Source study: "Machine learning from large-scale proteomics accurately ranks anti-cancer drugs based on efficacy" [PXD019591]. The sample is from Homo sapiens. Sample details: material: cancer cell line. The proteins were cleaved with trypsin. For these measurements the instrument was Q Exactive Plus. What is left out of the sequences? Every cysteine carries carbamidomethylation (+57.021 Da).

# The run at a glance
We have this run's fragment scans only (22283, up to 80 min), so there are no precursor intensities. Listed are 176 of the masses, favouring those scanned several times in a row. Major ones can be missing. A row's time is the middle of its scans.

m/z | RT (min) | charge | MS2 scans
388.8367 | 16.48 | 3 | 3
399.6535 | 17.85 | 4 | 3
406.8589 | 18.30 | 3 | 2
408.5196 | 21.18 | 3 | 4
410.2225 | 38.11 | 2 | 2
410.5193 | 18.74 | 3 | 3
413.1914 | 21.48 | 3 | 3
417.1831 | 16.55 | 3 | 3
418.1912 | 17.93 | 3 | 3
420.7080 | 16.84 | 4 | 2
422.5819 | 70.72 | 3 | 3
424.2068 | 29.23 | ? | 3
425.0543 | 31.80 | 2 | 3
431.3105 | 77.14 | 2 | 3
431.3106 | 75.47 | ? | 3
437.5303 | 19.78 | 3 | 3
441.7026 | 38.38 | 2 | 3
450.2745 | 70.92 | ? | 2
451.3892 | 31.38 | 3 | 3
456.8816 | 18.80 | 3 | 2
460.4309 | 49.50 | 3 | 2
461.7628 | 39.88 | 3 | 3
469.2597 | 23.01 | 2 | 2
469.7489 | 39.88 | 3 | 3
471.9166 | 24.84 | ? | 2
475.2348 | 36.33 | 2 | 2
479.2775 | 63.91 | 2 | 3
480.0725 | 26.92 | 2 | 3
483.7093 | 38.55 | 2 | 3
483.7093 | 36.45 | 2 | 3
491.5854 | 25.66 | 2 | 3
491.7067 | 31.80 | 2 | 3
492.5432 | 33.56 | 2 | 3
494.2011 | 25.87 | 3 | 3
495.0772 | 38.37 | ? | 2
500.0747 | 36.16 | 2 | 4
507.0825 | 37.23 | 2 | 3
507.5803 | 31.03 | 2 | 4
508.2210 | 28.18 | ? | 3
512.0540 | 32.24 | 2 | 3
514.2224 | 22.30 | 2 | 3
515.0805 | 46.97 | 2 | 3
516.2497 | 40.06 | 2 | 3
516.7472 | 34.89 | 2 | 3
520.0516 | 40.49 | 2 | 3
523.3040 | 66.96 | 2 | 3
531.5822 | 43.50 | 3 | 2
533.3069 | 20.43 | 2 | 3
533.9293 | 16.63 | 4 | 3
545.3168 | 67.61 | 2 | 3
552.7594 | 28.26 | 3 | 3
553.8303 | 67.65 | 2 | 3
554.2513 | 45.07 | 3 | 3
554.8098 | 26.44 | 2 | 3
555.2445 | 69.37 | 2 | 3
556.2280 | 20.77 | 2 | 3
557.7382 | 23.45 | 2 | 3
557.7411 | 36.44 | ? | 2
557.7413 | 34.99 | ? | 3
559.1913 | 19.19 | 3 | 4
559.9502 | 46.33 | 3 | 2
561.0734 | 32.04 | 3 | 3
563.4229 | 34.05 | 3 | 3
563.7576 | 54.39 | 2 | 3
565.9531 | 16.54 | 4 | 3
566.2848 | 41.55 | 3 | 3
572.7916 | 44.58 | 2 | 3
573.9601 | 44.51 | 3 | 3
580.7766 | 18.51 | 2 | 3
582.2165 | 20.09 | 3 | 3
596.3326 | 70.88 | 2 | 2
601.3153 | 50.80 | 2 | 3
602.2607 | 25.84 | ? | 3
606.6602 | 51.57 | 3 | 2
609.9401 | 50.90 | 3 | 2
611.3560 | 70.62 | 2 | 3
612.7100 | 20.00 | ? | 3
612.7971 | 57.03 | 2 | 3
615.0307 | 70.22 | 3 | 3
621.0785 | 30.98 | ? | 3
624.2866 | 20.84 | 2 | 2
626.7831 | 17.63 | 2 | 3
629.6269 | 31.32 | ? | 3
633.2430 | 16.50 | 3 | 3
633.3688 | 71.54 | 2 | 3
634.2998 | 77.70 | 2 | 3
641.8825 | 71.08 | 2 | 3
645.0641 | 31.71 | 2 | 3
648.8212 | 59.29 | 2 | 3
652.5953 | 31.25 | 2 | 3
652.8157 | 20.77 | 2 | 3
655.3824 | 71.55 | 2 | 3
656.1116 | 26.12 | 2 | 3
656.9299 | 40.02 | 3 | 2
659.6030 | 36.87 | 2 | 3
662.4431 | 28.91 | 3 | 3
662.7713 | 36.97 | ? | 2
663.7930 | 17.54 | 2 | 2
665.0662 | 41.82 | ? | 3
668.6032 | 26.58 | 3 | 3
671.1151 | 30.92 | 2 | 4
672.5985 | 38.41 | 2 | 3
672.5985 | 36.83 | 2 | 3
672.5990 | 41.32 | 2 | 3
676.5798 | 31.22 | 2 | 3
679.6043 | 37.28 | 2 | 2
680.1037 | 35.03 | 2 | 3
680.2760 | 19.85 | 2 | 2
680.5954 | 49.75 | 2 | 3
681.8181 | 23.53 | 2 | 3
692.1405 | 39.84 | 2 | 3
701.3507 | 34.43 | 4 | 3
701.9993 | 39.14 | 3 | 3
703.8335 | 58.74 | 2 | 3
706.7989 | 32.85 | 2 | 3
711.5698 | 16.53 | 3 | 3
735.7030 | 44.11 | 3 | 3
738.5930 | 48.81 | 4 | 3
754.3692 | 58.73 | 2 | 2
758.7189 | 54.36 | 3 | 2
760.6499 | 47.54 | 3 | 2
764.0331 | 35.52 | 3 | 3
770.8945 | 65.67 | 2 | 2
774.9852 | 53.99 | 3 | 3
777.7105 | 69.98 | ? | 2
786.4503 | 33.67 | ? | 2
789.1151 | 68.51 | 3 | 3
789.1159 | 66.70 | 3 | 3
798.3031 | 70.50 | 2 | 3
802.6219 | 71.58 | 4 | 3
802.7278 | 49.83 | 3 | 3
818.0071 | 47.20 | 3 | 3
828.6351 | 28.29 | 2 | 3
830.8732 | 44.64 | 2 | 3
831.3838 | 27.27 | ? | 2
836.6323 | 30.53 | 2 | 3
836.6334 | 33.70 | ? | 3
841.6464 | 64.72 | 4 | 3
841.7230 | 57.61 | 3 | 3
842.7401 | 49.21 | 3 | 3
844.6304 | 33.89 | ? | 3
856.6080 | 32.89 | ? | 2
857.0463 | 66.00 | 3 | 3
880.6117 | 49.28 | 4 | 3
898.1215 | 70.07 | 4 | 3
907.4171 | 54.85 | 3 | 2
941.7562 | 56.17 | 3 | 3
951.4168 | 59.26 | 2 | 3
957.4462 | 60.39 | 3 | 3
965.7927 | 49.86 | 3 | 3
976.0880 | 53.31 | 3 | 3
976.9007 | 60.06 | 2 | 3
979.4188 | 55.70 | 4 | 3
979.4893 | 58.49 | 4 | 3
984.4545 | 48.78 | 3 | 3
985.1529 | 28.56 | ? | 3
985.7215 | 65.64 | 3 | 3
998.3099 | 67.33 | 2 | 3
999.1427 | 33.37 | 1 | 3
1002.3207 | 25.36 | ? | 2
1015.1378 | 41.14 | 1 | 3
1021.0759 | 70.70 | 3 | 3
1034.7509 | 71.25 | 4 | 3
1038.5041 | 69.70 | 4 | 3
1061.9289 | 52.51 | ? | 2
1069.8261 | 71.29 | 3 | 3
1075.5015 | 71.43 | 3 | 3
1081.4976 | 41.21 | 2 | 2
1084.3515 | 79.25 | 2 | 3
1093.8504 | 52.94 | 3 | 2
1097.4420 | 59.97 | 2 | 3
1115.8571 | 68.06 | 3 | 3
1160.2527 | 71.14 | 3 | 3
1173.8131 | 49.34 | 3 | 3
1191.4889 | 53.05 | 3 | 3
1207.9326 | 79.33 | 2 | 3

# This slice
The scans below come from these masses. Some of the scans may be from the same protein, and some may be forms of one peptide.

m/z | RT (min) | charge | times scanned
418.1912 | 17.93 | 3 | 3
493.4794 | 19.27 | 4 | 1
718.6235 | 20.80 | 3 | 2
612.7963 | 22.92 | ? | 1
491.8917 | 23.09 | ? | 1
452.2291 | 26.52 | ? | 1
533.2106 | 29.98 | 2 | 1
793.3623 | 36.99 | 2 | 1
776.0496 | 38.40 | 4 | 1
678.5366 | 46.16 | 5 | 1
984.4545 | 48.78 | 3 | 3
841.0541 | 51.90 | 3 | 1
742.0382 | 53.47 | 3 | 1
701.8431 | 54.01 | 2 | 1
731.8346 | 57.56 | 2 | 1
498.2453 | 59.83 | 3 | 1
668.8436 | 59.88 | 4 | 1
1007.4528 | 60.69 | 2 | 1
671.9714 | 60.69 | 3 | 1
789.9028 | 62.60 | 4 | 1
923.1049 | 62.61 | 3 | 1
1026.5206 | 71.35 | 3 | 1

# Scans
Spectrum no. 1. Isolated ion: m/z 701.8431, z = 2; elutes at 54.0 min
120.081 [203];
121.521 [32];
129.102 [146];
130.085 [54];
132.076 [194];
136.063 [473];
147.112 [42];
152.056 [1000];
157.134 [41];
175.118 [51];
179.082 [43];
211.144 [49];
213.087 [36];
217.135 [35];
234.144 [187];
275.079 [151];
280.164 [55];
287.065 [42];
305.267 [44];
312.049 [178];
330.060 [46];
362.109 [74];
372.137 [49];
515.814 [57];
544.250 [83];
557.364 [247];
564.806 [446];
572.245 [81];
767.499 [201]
Top hit: NCPPS(ph)PLPLISK
P(correct): 0.99
Ion assignments: y1-H2O+ 129.102 | y1-NH3+ 130.085 | y1+ 147.112 | y2+ 234.144 | b2+ 275.079 | internal PPS(ph) 362.109 | y10-H3PO4++ 515.814 | y5+ 557.364 | y10++ 564.806 | internal PPS(ph)PL 572.245 | y7+ 767.499

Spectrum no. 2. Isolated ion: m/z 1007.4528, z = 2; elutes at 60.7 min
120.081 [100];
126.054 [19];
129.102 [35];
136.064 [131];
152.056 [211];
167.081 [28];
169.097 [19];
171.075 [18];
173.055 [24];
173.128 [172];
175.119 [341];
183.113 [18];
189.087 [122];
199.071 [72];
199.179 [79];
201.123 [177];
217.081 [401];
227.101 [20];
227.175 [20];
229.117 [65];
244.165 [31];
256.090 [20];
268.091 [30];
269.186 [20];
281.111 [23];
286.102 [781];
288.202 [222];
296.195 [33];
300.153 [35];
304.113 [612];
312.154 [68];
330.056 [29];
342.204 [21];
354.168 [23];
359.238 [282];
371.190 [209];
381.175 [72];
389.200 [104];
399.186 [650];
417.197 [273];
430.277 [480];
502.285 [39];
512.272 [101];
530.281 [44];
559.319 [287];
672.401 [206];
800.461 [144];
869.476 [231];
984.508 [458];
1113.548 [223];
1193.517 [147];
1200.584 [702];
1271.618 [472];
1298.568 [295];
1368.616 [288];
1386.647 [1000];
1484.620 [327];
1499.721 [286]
Top hit: SESLIDASEDS(ph)QLEAAIR
P(correct): 0.99
Ion assignments: internal SL-CO 173.128 | y1+ 175.119 | internal SL-H2O 183.113 | a2+ 189.087 | b2-H2O+ 199.071 | internal LI-CO 199.179 | internal SL 201.123 | b2+ 217.081 | internal LI 227.175 | internal ID 229.117 | b3-H2O+ 286.102 | y2+ 288.202 | internal IDA 300.153 | b3+ 304.113 | internal LID 342.204 | y3+ 359.238 | internal QLE 371.190 | a4+ 389.200 | b4-H2O+ 399.186 | b4+ 417.197 | y4+ 430.277 | a5+ 502.285 | b5-H2O+ 512.272 | b5+ 530.281 | y5+ 559.319 | y6+ 672.401 | y7+ 800.461 | y8-H3PO4+ 869.476 | y9-H3PO4+ 984.508 | y10-H3PO4+ 1113.548 | y10-H2O+ 1193.517 | y11-H3PO4+ 1200.584 | y12-H3PO4+ 1271.618 | y11+ 1298.568 | y13-H3PO4+ 1386.647 | y13+ 1484.620 | y14-H3PO4+ 1499.721

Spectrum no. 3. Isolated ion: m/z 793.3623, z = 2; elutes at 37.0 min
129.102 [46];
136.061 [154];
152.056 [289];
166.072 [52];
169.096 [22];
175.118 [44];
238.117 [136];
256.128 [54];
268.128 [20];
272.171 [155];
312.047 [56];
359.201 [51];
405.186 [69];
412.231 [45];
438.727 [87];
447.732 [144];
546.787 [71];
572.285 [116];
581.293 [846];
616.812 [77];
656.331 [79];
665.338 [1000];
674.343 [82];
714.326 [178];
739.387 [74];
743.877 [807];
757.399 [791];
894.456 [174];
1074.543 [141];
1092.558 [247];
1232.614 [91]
Top hit: SAPAS(ph)PTHPGLMSPR
P(correct): 0.99
Ion assignments: internal AP 169.096 | y1+ 175.118 | b3-H2O+ 238.117 | b3+ 256.128 | y2+ 272.171 | y3+ 359.201 | y8-H2O++ 438.727 | y8++ 447.732 | y10++ 546.787 | y11-H3PO4++ 581.293 | y12-H3PO4++ 616.812 | y13-H3PO4++ 665.338 | y13++ 714.326 | y7-H2O+ 739.387 | y7+ 757.399 | y8+ 894.456 | y10-H2O+ 1074.543 | y10+ 1092.558 | y12-H3PO4+ 1232.614

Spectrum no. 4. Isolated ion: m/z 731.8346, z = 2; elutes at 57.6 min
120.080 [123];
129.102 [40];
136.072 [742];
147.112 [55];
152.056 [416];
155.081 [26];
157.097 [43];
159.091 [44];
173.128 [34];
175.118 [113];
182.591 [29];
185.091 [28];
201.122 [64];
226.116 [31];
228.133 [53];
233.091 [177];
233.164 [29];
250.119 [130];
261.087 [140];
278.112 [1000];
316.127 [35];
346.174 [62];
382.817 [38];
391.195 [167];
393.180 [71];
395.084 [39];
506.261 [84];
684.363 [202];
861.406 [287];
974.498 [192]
Top hit: YNILGT(ph)NTIMDK
P(correct): 0.70
Lower-ranked matches: YNILGTNT(ph)IMDK, 0.30
The peaks do not settle the modification site.
Ion assignments for the first candidate: y1-H2O+ 129.102 | y1+ 147.112 | internal NI 228.133 | a2+ 250.119 | b2-NH3+ 261.087 | b2+ 278.112 | b3+ 391.195 | y3+ 393.180 | y4+ 506.261 | y8-H3PO4+ 861.406 | y9-H3PO4+ 974.498

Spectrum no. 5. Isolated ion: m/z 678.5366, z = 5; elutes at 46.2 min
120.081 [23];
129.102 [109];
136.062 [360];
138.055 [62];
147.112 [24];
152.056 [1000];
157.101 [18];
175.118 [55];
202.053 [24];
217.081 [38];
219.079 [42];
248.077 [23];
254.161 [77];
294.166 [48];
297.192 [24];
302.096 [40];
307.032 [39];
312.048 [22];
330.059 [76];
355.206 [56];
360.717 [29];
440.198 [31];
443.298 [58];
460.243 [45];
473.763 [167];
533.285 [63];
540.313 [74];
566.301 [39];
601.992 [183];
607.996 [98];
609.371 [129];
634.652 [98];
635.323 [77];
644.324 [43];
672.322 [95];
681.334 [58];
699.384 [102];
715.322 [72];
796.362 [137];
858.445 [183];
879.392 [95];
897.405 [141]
Top hit: RPTPNDDTLDEGVGLVHSNIATEHIPS(ph)PAKK
P(correct): 0.90
Ion assignments: y1-H2O+ 129.102 | y1+ 147.112 | b2+ 254.161 | internal PAK 297.192 | internal DEG 302.096 | b3+ 355.206 | b8-H2O++ 440.198 | y4+ 443.298 | b5+ 566.301 | y6-H3PO4+ 609.371 | b6+ 681.334 | b7+ 796.362 | b8-H2O+ 879.392 | b8+ 897.405

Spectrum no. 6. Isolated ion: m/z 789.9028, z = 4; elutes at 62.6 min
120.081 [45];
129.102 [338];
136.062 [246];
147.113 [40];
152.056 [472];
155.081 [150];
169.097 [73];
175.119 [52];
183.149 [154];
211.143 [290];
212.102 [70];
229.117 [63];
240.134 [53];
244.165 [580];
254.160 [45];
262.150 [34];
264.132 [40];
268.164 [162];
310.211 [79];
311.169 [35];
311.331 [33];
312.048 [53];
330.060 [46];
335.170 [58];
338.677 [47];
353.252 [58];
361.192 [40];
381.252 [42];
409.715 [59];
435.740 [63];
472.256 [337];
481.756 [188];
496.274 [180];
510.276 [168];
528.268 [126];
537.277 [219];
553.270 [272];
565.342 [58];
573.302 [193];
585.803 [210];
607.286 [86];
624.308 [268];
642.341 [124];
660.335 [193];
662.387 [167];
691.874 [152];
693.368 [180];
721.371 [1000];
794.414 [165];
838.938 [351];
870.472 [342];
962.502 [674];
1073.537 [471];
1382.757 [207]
Top hit: RPQQPNPPSAPLVPGLLDQS(ph)NPLSTPMPK
P(correct): 0.98
Ion assignments: y1-H2O+ 129.102 | y1+ 147.113 | internal PG 155.081 | internal AP 169.097 | internal PL-CO 183.149 | internal PL 211.143 | internal PN 212.102 | internal LD 229.117 | y2+ 244.165 | b2+ 254.160 | internal PGL 268.164 | internal PLV 310.211 | b6++ 361.192 | b7++ 409.715 | y8++ 435.740 | y4+ 472.256 | internal PGLLD 496.274 | b4+ 510.276 | b10-H2O++ 528.268 | b10++ 537.277 | y5+ 573.302 | b11++ 585.803 | b12++ 642.341 | y6+ 660.335 | b13++ 691.874 | b6+ 721.371 | y16-H3PO4++ 838.938 | y8+ 870.472 | b10+ 1073.537 | b13+ 1382.757

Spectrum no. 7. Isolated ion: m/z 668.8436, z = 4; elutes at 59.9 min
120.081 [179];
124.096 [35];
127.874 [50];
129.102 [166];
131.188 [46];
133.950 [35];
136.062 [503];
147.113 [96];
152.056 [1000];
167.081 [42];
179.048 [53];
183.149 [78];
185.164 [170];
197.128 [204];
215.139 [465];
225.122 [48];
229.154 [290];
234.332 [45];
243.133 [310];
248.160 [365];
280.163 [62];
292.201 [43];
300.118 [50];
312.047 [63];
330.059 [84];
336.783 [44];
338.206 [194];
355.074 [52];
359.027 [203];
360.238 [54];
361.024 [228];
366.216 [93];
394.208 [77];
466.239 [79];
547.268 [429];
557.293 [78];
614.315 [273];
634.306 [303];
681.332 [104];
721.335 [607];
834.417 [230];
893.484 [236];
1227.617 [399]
Top hit: ELLVSQHTVQLVGGLS(ph)PLSSPSDTK
P(correct): 0.90
Ion assignments: y1-H2O+ 129.102 | y1+ 147.113 | a2+ 215.139 | b2-H2O+ 225.122 | b2+ 243.133 | y2+ 248.160 | internal PSD 300.118 | b3-H2O+ 338.206 | y9++ 466.239 | y5+ 547.268 | y11-H3PO4++ 557.293 | y13-H3PO4++ 614.315 | y6+ 634.306 | y7+ 721.335 | y8+ 834.417 | y13-H3PO4+ 1227.617

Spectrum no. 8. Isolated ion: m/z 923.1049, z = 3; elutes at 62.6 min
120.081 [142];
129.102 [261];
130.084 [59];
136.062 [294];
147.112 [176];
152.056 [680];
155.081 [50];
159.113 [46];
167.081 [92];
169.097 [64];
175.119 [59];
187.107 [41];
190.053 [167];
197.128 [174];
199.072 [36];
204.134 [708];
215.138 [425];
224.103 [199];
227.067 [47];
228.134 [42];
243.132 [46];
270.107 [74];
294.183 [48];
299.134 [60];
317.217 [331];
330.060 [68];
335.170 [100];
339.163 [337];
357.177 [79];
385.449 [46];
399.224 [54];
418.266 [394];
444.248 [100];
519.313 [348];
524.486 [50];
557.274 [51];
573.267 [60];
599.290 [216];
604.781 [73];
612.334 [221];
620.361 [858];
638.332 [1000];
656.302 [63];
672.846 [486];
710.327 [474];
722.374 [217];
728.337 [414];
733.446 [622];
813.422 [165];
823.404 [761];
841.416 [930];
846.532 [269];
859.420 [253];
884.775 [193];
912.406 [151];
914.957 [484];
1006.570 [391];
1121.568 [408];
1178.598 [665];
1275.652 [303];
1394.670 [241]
Top hit: ELNFSHLPSNSVS(ph)PGDCLLTTTLGK
P(correct): 0.75
Lower-ranked matches: ELNFSHLPSNS(ph)VSPGDCLLTTTLGK, 0.15; ELNFSHLPS(ph)NSVSPGDCLLTTTLGK, 0.05
The peaks do not settle the modification site.
Ion assignments for the first candidate: Imm-F 120.081 | y1-H2O+ 129.102 | y1-NH3+ 130.084 | y1+ 147.112 | internal PG 155.081 | y3++ 159.113 | y2-NH3+ 187.107 | y2+ 204.134 | a2+ 215.138 | internal LN 228.134 | b2+ 243.132 | internal PGD 270.107 | internal PSN 299.134 | y3+ 317.217 | b3-H2O+ 339.163 | b3+ 357.177 | y4+ 418.266 | y5+ 519.313 | b5-H2O+ 573.267 | b11-H2O++ 604.781 | y6+ 620.361 | y12++ 638.332 | internal PGDCLL 656.302 | y13-H3PO4++ 672.846 | b6-H2O+ 710.327 | y14-H3PO4++ 722.374 | b6+ 728.337 | y7+ 733.446 | a7+ 813.422 | b7-H2O+ 823.404 | b7+ 841.416 | y8+ 846.532 | b17-H3PO4++ 912.406 | y18-H3PO4++ 914.957 | y9+ 1006.570 | y10+ 1121.568 | y11+ 1178.598 | y12+ 1275.652 | b13-H3PO4+ 1394.670

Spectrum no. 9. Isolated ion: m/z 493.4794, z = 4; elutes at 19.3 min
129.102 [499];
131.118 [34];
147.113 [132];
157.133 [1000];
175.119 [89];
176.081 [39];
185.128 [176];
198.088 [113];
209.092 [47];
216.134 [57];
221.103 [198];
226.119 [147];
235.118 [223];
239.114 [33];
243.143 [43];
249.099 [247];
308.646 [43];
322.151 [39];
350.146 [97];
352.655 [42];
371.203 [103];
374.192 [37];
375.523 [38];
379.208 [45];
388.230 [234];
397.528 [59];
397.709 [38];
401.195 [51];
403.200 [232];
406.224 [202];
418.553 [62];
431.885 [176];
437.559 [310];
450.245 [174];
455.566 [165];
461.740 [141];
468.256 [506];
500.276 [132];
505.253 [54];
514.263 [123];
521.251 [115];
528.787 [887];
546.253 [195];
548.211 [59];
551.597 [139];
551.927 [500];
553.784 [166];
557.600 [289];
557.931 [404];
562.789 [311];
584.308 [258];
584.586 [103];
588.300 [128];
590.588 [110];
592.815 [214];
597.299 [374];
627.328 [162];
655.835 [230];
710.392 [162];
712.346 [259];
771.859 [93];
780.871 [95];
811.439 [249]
Top hit: ALQHTES(ph)PSETNKPHSK
P(correct): 0.80
Lower-ranked matches: ALQHTESPS(ph)ETNKPHSK, 0.15
The peaks do not settle the modification site.
Ion assignments for the first candidate: y1-H2O+ 129.102 | y1+ 147.113 | a2+ 157.133 | b2+ 185.128 | y2-H2O+ 216.134 | y4-NH3++ 226.119 | internal PHS 322.151 | y3+ 371.203 | y10+++ 375.523 | internal LQH 379.208 | y7-NH3++ 397.709 | y7++ 406.224 | b4+ 450.245 | y8-H2O++ 461.740 | y4+ 468.256 | y9-H2O++ 505.253 | y9++ 514.263 | y10-H2O++ 553.784 | y10++ 562.789 | y11-H3PO4++ 597.299 | y6+ 710.392 | y13-H3PO4++ 712.346 | y14-H3PO4++ 780.871 | y7+ 811.439

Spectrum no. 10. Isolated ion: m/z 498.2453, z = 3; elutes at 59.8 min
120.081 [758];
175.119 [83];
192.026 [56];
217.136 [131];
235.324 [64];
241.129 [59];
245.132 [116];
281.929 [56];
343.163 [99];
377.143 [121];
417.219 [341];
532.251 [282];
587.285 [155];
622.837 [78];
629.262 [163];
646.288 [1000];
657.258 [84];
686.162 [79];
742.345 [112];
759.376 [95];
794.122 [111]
Top hit: MLLNDFLNDQNR
P(correct): 0.99
Ion assignments: Imm-F 120.081 | y1+ 175.119 | a2+ 217.136 | b2+ 245.132 | internal LND 343.163 | internal NDF 377.143 | y3+ 417.219 | y4+ 532.251 | b5+ 587.285 | y5-NH3+ 629.262 | y5+ 646.288 | y6-NH3+ 742.345 | y6+ 759.376

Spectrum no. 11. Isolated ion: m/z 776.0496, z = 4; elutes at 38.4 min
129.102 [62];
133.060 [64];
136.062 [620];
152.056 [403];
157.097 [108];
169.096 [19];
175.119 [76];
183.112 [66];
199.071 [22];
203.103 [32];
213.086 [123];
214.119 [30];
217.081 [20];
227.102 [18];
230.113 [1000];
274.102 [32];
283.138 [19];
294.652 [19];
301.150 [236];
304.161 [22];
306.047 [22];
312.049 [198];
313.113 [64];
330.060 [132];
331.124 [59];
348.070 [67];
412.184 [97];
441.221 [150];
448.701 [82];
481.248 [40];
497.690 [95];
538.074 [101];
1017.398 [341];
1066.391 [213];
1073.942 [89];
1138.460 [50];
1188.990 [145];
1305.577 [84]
Top hit: VGGSEVTELS(ph)GSGHDSSYYDDRS(ph)DHER
P(correct): 0.20
Lower-ranked matches: VGGSEVTELSGS(ph)GHDSSYYDDRS(ph)DHER, 0.20; VGGSEVTELSGSGHDS(ph)SYYDDRS(ph)DHER, 0.15; VGGSEVTELSGSGHDSS(ph)YYDDRS(ph)DHER, 0.15
The peaks do not settle the modification site.
Ion assignments for the first candidate: a2+ 129.102 | b2+ 157.097 | y1+ 175.119 | b3+ 214.119 | internal GSE 274.102 | b4-H2O+ 283.138 | b4+ 301.150 | y2+ 304.161 | internal GGSE 331.124 | b5-H2O+ 412.184 | y3+ 441.221 | y7-H3PO4++ 448.701 | y7++ 497.690 | y18-H3PO4++ 1066.391

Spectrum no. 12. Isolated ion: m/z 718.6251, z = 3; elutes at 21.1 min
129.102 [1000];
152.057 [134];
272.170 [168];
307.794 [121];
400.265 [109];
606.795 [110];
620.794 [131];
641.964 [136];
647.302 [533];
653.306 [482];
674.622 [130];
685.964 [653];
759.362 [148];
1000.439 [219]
Top hit: KSSS(ph)ISEEKGDS(ph)DDEKPR
P(correct): 0.15
Lower-ranked matches: KSSSIS(ph)EEKGDS(ph)DDEKPR, 0.15; KSS(ph)SISEEKGDS(ph)DDEKPR, 0.15; KS(ph)SSISEEKGDS(ph)DDEKPR, 0.10
The peaks do not settle the modification site.
Ion assignments for the first candidate: y2+ 272.170 | y3+ 400.265 | precursor-H3PO4+++ 685.964 | y6+ 759.362 | y9-H3PO4+ 1000.439

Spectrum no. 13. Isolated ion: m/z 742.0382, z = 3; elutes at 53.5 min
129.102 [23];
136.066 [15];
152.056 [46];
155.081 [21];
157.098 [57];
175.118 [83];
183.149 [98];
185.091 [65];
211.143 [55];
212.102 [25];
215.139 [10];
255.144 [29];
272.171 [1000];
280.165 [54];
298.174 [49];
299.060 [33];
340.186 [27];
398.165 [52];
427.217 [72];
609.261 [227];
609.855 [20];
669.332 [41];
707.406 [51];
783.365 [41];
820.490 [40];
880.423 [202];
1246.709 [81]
Top hit: SPLELGEKLS(ph)PLPGGPGAGDPR
P(correct): 0.90
Ion assignments: internal PG 155.081 | a2+ 157.098 | y1+ 175.118 | internal PL-CO 183.149 | b2+ 185.091 | internal PL 211.143 | internal PGG 212.102 | y2-NH3+ 255.144 | y2+ 272.171 | b3-H2O+ 280.165 | b3+ 298.174 | internal PLE 340.186 | internal PGAGD 398.165 | b4+ 427.217 | y7+ 669.332 | y9+ 783.365 | y10+ 880.423 | b12-H3PO4+ 1246.709

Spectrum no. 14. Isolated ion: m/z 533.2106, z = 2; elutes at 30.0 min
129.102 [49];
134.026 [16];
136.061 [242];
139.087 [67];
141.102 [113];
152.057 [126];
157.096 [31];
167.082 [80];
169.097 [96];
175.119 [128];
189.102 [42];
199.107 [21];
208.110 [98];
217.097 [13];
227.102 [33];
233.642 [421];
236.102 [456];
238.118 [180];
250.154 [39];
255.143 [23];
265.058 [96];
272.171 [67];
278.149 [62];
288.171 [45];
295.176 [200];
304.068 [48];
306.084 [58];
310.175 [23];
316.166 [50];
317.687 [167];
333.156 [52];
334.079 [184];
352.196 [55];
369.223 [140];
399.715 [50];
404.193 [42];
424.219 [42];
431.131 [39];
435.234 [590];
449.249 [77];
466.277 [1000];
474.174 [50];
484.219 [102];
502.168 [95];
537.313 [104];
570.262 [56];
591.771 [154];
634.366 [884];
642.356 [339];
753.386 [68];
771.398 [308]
Top hit: S(ph)PS(ph)PAPPPR
P(correct): 0.99
Ion assignments: internal PA-CO 141.102 | b2-H3PO4+ 167.082 | internal PA 169.097 | y1+ 175.119 | y4++ 233.642 | y2-NH3+ 255.143 | b2+ 265.058 | y2+ 272.171 | y6++ 317.687 | b3-H3PO4+ 334.079 | y3-NH3+ 352.196 | y3+ 369.223 | b4-H3PO4+ 431.131 | y4-NH3+ 449.249 | y4+ 466.277 | precursor-H3PO4++ 484.219 | b5-H3PO4+ 502.168 | y5+ 537.313 | y6+ 634.366

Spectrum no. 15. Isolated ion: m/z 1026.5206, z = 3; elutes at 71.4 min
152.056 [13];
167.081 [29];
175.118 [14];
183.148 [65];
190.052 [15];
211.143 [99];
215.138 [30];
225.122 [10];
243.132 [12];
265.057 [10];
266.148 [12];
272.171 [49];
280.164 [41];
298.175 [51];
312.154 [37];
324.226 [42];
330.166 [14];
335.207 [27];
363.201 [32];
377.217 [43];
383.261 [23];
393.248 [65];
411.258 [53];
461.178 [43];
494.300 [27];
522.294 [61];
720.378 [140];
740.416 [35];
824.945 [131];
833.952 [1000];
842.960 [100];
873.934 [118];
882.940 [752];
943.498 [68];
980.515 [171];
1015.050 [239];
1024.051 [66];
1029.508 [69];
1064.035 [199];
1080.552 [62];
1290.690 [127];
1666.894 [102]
Top hit: ELSPLISLPS(ph)PVPPLS(ph)PIHSNQQTLPR
P(correct): 0.85
Ion assignments: y1+ 175.118 | internal PL-CO 183.148 | internal PL 211.143 | a2+ 215.138 | b2-H2O+ 225.122 | b2+ 243.132 | internal PS(ph) 265.057 | y2+ 272.171 | internal LSP-H2O 280.164 | internal LSP 298.175 | b3-H2O+ 312.154 | internal PLI 324.226 | b3+ 330.166 | y6-NH3++ 363.201 | internal LSPL 411.258 | internal PS(ph)PV 461.178 | b5-H2O+ 522.294 | b7+ 740.416 | y15-H3PO4++ 833.952 | y15-H2O++ 873.934 | y15++ 882.940 | y8+ 943.498 | y19-H3PO4++ 1064.035 | y9+ 1080.552 | y11+ 1290.690 | y15-H3PO4+ 1666.894

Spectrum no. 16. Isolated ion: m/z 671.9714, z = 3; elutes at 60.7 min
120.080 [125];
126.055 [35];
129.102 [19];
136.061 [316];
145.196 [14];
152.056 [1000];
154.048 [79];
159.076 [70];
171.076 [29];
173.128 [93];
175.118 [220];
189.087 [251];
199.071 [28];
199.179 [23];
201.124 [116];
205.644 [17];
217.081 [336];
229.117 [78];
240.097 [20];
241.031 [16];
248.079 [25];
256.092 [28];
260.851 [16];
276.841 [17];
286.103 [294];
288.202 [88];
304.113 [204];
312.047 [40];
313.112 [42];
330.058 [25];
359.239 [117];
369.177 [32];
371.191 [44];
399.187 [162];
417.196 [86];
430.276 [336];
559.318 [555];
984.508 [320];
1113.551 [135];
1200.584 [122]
The same neutral mass as scan 2, at another charge and at about the same time. The peaks in common include that scan's b2+, b3+, b4+, y1+, y2+, y3+, y4+ and y5+.
Top hit: SESLIDASEDS(ph)QLEAAIR
P(correct): 0.98
Ion assignments: internal AS 159.076 | internal SL-CO 173.128 | y1+ 175.118 | a2+ 189.087 | b2-H2O+ 199.071 | internal SL 201.124 | b2+ 217.081 | internal ID 229.117 | b3-H2O+ 286.103 | y2+ 288.202 | b3+ 304.113 | y3+ 359.239 | internal QLE 371.191 | b4-H2O+ 399.187 | b4+ 417.196 | y4+ 430.276 | y5+ 559.318 | y9-H3PO4+ 984.508 | y10-H3PO4+ 1113.551 | y11-H3PO4+ 1200.584

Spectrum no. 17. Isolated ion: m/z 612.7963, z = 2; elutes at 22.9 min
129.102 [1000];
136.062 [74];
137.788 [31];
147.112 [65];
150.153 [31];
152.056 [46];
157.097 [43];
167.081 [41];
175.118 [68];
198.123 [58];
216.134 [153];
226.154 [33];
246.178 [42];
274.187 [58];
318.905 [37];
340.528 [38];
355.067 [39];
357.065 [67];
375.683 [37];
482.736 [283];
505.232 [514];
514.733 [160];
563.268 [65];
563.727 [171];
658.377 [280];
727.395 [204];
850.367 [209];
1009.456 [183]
Top hit: SKPS(ph)SPVVSEK
P(correct): 0.30
Ion assignments: y1-H2O+ 129.102 | y1+ 147.112 | b2-H2O+ 198.123 | b2+ 216.134 | y9++ 505.232 | y6+ 658.377 | y7-H2O+ 727.395 | y9+ 1009.456

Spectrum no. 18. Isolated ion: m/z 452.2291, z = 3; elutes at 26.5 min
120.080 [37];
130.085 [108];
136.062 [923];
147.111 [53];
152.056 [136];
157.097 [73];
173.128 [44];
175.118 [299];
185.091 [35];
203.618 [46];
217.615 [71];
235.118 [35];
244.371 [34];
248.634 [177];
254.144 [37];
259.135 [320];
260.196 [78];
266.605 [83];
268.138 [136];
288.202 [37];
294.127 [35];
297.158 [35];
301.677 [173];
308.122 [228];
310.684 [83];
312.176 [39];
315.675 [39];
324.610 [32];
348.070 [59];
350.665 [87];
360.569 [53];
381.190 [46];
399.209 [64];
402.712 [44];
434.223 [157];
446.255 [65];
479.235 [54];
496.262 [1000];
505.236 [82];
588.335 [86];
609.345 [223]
Top hit: RAS(ph)HTLLPSHR
P(correct): 0.95
Ion assignments: internal PS-CO 157.097 | y1+ 175.118 | internal PS 185.091 | b4-H3PO4++ 217.615 | y4++ 248.634 | b4++ 266.605 | b5-H3PO4++ 268.138 | b5-H2O++ 308.122 | y2+ 312.176 | y3+ 399.209 | b4-H3PO4+ 434.223 | y4-NH3+ 479.235 | y4+ 496.262 | y5+ 609.345

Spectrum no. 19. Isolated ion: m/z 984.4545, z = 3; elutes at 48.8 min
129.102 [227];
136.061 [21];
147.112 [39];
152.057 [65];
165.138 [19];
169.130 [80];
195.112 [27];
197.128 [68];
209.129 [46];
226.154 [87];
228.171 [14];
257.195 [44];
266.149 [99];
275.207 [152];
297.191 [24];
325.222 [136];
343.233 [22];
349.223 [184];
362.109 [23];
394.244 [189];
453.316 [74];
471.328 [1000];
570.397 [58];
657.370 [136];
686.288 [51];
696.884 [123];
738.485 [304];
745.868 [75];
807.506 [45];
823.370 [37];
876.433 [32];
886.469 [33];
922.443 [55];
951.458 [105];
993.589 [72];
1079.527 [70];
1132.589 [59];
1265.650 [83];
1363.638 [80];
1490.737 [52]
Top hit: KPPAPPS(ph)PVQSQS(ph)PSTNWS(ph)PAVPVKK
P(correct): 0.85
Lower-ranked matches: KPPAPPS(ph)PVQS(ph)QSPSTNWS(ph)PAVPVKK, 0.15
The peaks do not settle the modification site.
Ion assignments for the first candidate: y1-H2O+ 129.102 | y1+ 147.112 | internal PP 195.112 | internal PV 197.128 | b2-NH3+ 209.129 | b2+ 226.154 | internal VK 228.171 | y2-H2O+ 257.195 | internal PPA 266.149 | y2+ 275.207 | internal PVK 325.222 | internal PPS(ph) 362.109 | b4+ 394.244 | y4-H2O+ 453.316 | y4+ 471.328 | y5+ 570.397 | b7-H3PO4+ 657.370 | internal PPS(ph)PVQ 686.288 | y13-H3PO4++ 696.884 | y7+ 738.485 | y13++ 745.868 | y8-H3PO4+ 807.506 | y9-H3PO4+ 993.589 | b10+ 1079.527 | b13-H3PO4+ 1363.638 | y13+ 1490.737

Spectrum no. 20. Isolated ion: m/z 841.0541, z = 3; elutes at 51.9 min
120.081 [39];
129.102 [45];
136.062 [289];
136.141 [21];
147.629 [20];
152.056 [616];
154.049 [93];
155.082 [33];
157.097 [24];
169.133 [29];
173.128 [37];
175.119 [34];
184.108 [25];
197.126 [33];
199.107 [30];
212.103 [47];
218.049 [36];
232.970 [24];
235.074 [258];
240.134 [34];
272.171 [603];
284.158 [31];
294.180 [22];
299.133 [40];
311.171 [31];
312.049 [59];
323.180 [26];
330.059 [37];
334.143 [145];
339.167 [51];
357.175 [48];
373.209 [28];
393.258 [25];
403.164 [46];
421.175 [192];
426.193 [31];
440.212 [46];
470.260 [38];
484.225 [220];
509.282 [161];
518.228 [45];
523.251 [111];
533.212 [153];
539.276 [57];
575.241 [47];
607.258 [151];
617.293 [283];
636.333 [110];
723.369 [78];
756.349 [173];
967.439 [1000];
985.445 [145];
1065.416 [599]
Top hit: SM(ox)VSPVPSPTGTISVPNSCPAS(ph)PR
P(correct): 0.90
Ion assignments: internal PV-CO 169.133 | y1+ 175.119 | internal PN-CO 184.108 | internal PV 197.126 | internal PT 199.107 | internal PN 212.103 | b2+ 235.074 | y2+ 272.171 | internal VSP 284.158 | internal PVP 294.180 | internal PNS 299.133 | internal VPN 311.171 | b3+ 334.143 | b4-CH4SO+ 357.175 | internal TGTI 373.209 | b4-H2O+ 403.164 | b4+ 421.175 | internal PSPTG 440.212 | internal PTGTI 470.260 | y9-H3PO4++ 484.225 | y5-H3PO4+ 509.282 | b5+ 518.228 | y9++ 533.212 | y5+ 607.258 | b6+ 617.293 | y7-H3PO4+ 756.349 | y9-H3PO4+ 967.439 | y9+ 1065.416

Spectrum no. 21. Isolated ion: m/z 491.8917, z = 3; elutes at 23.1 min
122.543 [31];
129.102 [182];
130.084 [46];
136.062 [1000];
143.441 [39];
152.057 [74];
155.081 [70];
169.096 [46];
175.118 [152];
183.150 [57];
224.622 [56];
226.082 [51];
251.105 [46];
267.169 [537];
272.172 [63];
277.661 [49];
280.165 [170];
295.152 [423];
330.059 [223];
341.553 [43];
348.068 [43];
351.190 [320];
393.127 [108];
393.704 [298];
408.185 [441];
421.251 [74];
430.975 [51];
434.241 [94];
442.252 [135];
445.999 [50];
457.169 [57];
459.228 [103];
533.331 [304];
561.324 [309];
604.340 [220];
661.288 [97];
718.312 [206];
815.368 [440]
Top hit: GRHPLPGSDS(ph)QSR
P(correct): 0.50
Lower-ranked matches: GRHPLPGSDSQS(ph)R, 0.25; GRHPLPGS(ph)DSQSR, 0.20
The peaks do not settle the modification site.
Ion assignments for the first candidate: y1+ 175.118 | b4++ 224.622 | b3+ 351.190 | y8-H3PO4++ 408.185 | y8++ 457.169 | b9++ 459.228 | a5+ 533.331 | b5+ 561.324 | y6-H3PO4+ 661.288 | y7-H3PO4+ 718.312 | y8-H3PO4+ 815.368

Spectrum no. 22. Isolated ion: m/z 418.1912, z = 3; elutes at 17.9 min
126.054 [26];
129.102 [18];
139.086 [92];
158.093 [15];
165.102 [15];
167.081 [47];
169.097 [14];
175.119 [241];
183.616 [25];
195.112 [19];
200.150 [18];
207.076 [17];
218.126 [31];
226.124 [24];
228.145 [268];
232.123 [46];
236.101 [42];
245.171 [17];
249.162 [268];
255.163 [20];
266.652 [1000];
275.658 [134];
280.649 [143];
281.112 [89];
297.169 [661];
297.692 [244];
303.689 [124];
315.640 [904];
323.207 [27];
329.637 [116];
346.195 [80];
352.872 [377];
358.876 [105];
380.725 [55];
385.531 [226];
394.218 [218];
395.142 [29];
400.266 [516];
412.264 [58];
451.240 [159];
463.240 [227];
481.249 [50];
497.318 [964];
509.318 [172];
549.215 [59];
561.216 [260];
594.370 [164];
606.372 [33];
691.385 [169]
Top hit: RAS(ph)PS(ph)PPPKR
P(correct): 0.99
Ion assignments: y1-NH3+ 158.093 | y1+ 175.119 | internal PP 195.112 | a2+ 200.150 | b2+ 228.145 | y4++ 249.162 | b5-H3PO4++ 281.112 | b3-H3PO4+ 297.169 | y5++ 297.692 | internal PPK 323.207 | b6-H3PO4++ 329.637 | y7-H3PO4++ 380.725 | precursor-H3PO4+++ 385.531 | b4-H3PO4+ 394.218 | b3+ 395.142 | y3+ 400.266 | y4+ 497.318 | b5-H3PO4+ 561.216 | y5+ 594.370

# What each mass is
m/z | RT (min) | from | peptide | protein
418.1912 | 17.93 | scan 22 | RAS(ph)PS(ph)PPPKR | SRRM1
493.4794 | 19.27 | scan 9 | ALQHTES(ph)PSETNKPHSK (site uncertain) | TRIP12
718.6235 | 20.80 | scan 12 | KSSS(ph)ISEEKGDS(ph)DDEKPR (only a guess) | ACIN1, if the peptide is right
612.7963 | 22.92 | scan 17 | SKPS(ph)SPVVSEK (only a guess) | SASH3, if the peptide is right
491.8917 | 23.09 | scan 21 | GRHPLPGSDS(ph)QSR (site uncertain) | CDCA7
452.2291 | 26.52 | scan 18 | RAS(ph)HTLLPSHR | ACIN1
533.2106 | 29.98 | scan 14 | S(ph)PS(ph)PAPPPR | SRRM1
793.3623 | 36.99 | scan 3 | SAPAS(ph)PTHPGLMSPR | FOXK1
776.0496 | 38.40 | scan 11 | VGGSEVTELS(ph)GSGHDSSYYDDRS(ph)DHER (only a guess) | BRD9, if the peptide is right
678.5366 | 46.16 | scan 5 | RPTPNDDTLDEGVGLVHSNIATEHIPS(ph)PAKK | HMGCS1
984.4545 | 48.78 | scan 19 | KPPAPPS(ph)PVQSQS(ph)PSTNWS(ph)PAVPVKK (site uncertain) | SRRM1
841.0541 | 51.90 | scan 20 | SM(ox)VSPVPSPTGTISVPNSCPAS(ph)PR | FOXK1
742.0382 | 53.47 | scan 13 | SPLELGEKLS(ph)PLPGGPGAGDPR | NAB2
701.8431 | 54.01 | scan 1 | NCPPS(ph)PLPLISK | MAP7D3
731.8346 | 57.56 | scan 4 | YNILGT(ph)NTIMDK (site uncertain) | HNRNPU
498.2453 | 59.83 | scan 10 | MLLNDFLNDQNR | HMGCS1
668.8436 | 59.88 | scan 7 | ELLVSQHTVQLVGGLS(ph)PLSSPSDTK | ACIN1
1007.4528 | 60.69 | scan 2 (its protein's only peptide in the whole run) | SESLIDASEDS(ph)QLEAAIR | UBXN7 (rests on one peptide)
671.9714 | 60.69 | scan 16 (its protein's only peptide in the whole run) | SESLIDASEDS(ph)QLEAAIR | UBXN7 (rests on one peptide)
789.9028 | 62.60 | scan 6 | RPQQPNPPSAPLVPGLLDQS(ph)NPLSTPMPK | GTF3C2
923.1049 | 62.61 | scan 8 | ELNFSHLPSNSVS(ph)PGDCLLTTTLGK (site uncertain) | BLM
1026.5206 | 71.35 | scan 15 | ELSPLISLPS(ph)PVPPLS(ph)PIHSNQQTLPR | AFF1

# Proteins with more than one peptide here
- Scans 3 and 20: 2 peptides of Forkhead box protein K1 (FOXK1, P85037). These scans cover residues 236-259 and 416-430 of its 733 residues.
- Scans 5 and 10: 2 peptides of Hydroxymethylglutaryl-CoA synthase, cytoplasmic (HMGCS1, Q01581). These scans cover residues 278-289 and 469-499 of its 520 residues.
- Scans 7 and 18: 2 peptides of Apoptotic chromatin condensation inducer in the nucleus (ACIN1, Q9UKV3). These scans cover residues 463-487 and 559-569 of its 1341 residues. Scan 12 may belong here too.
- Scans 14, 19 and 22: 3 peptides of Serine/arginine repetitive matrix protein 1 (SRRM1, Q8IYB3). These scans cover residues 560-568, 624-633 and 763-788 of its 904 residues.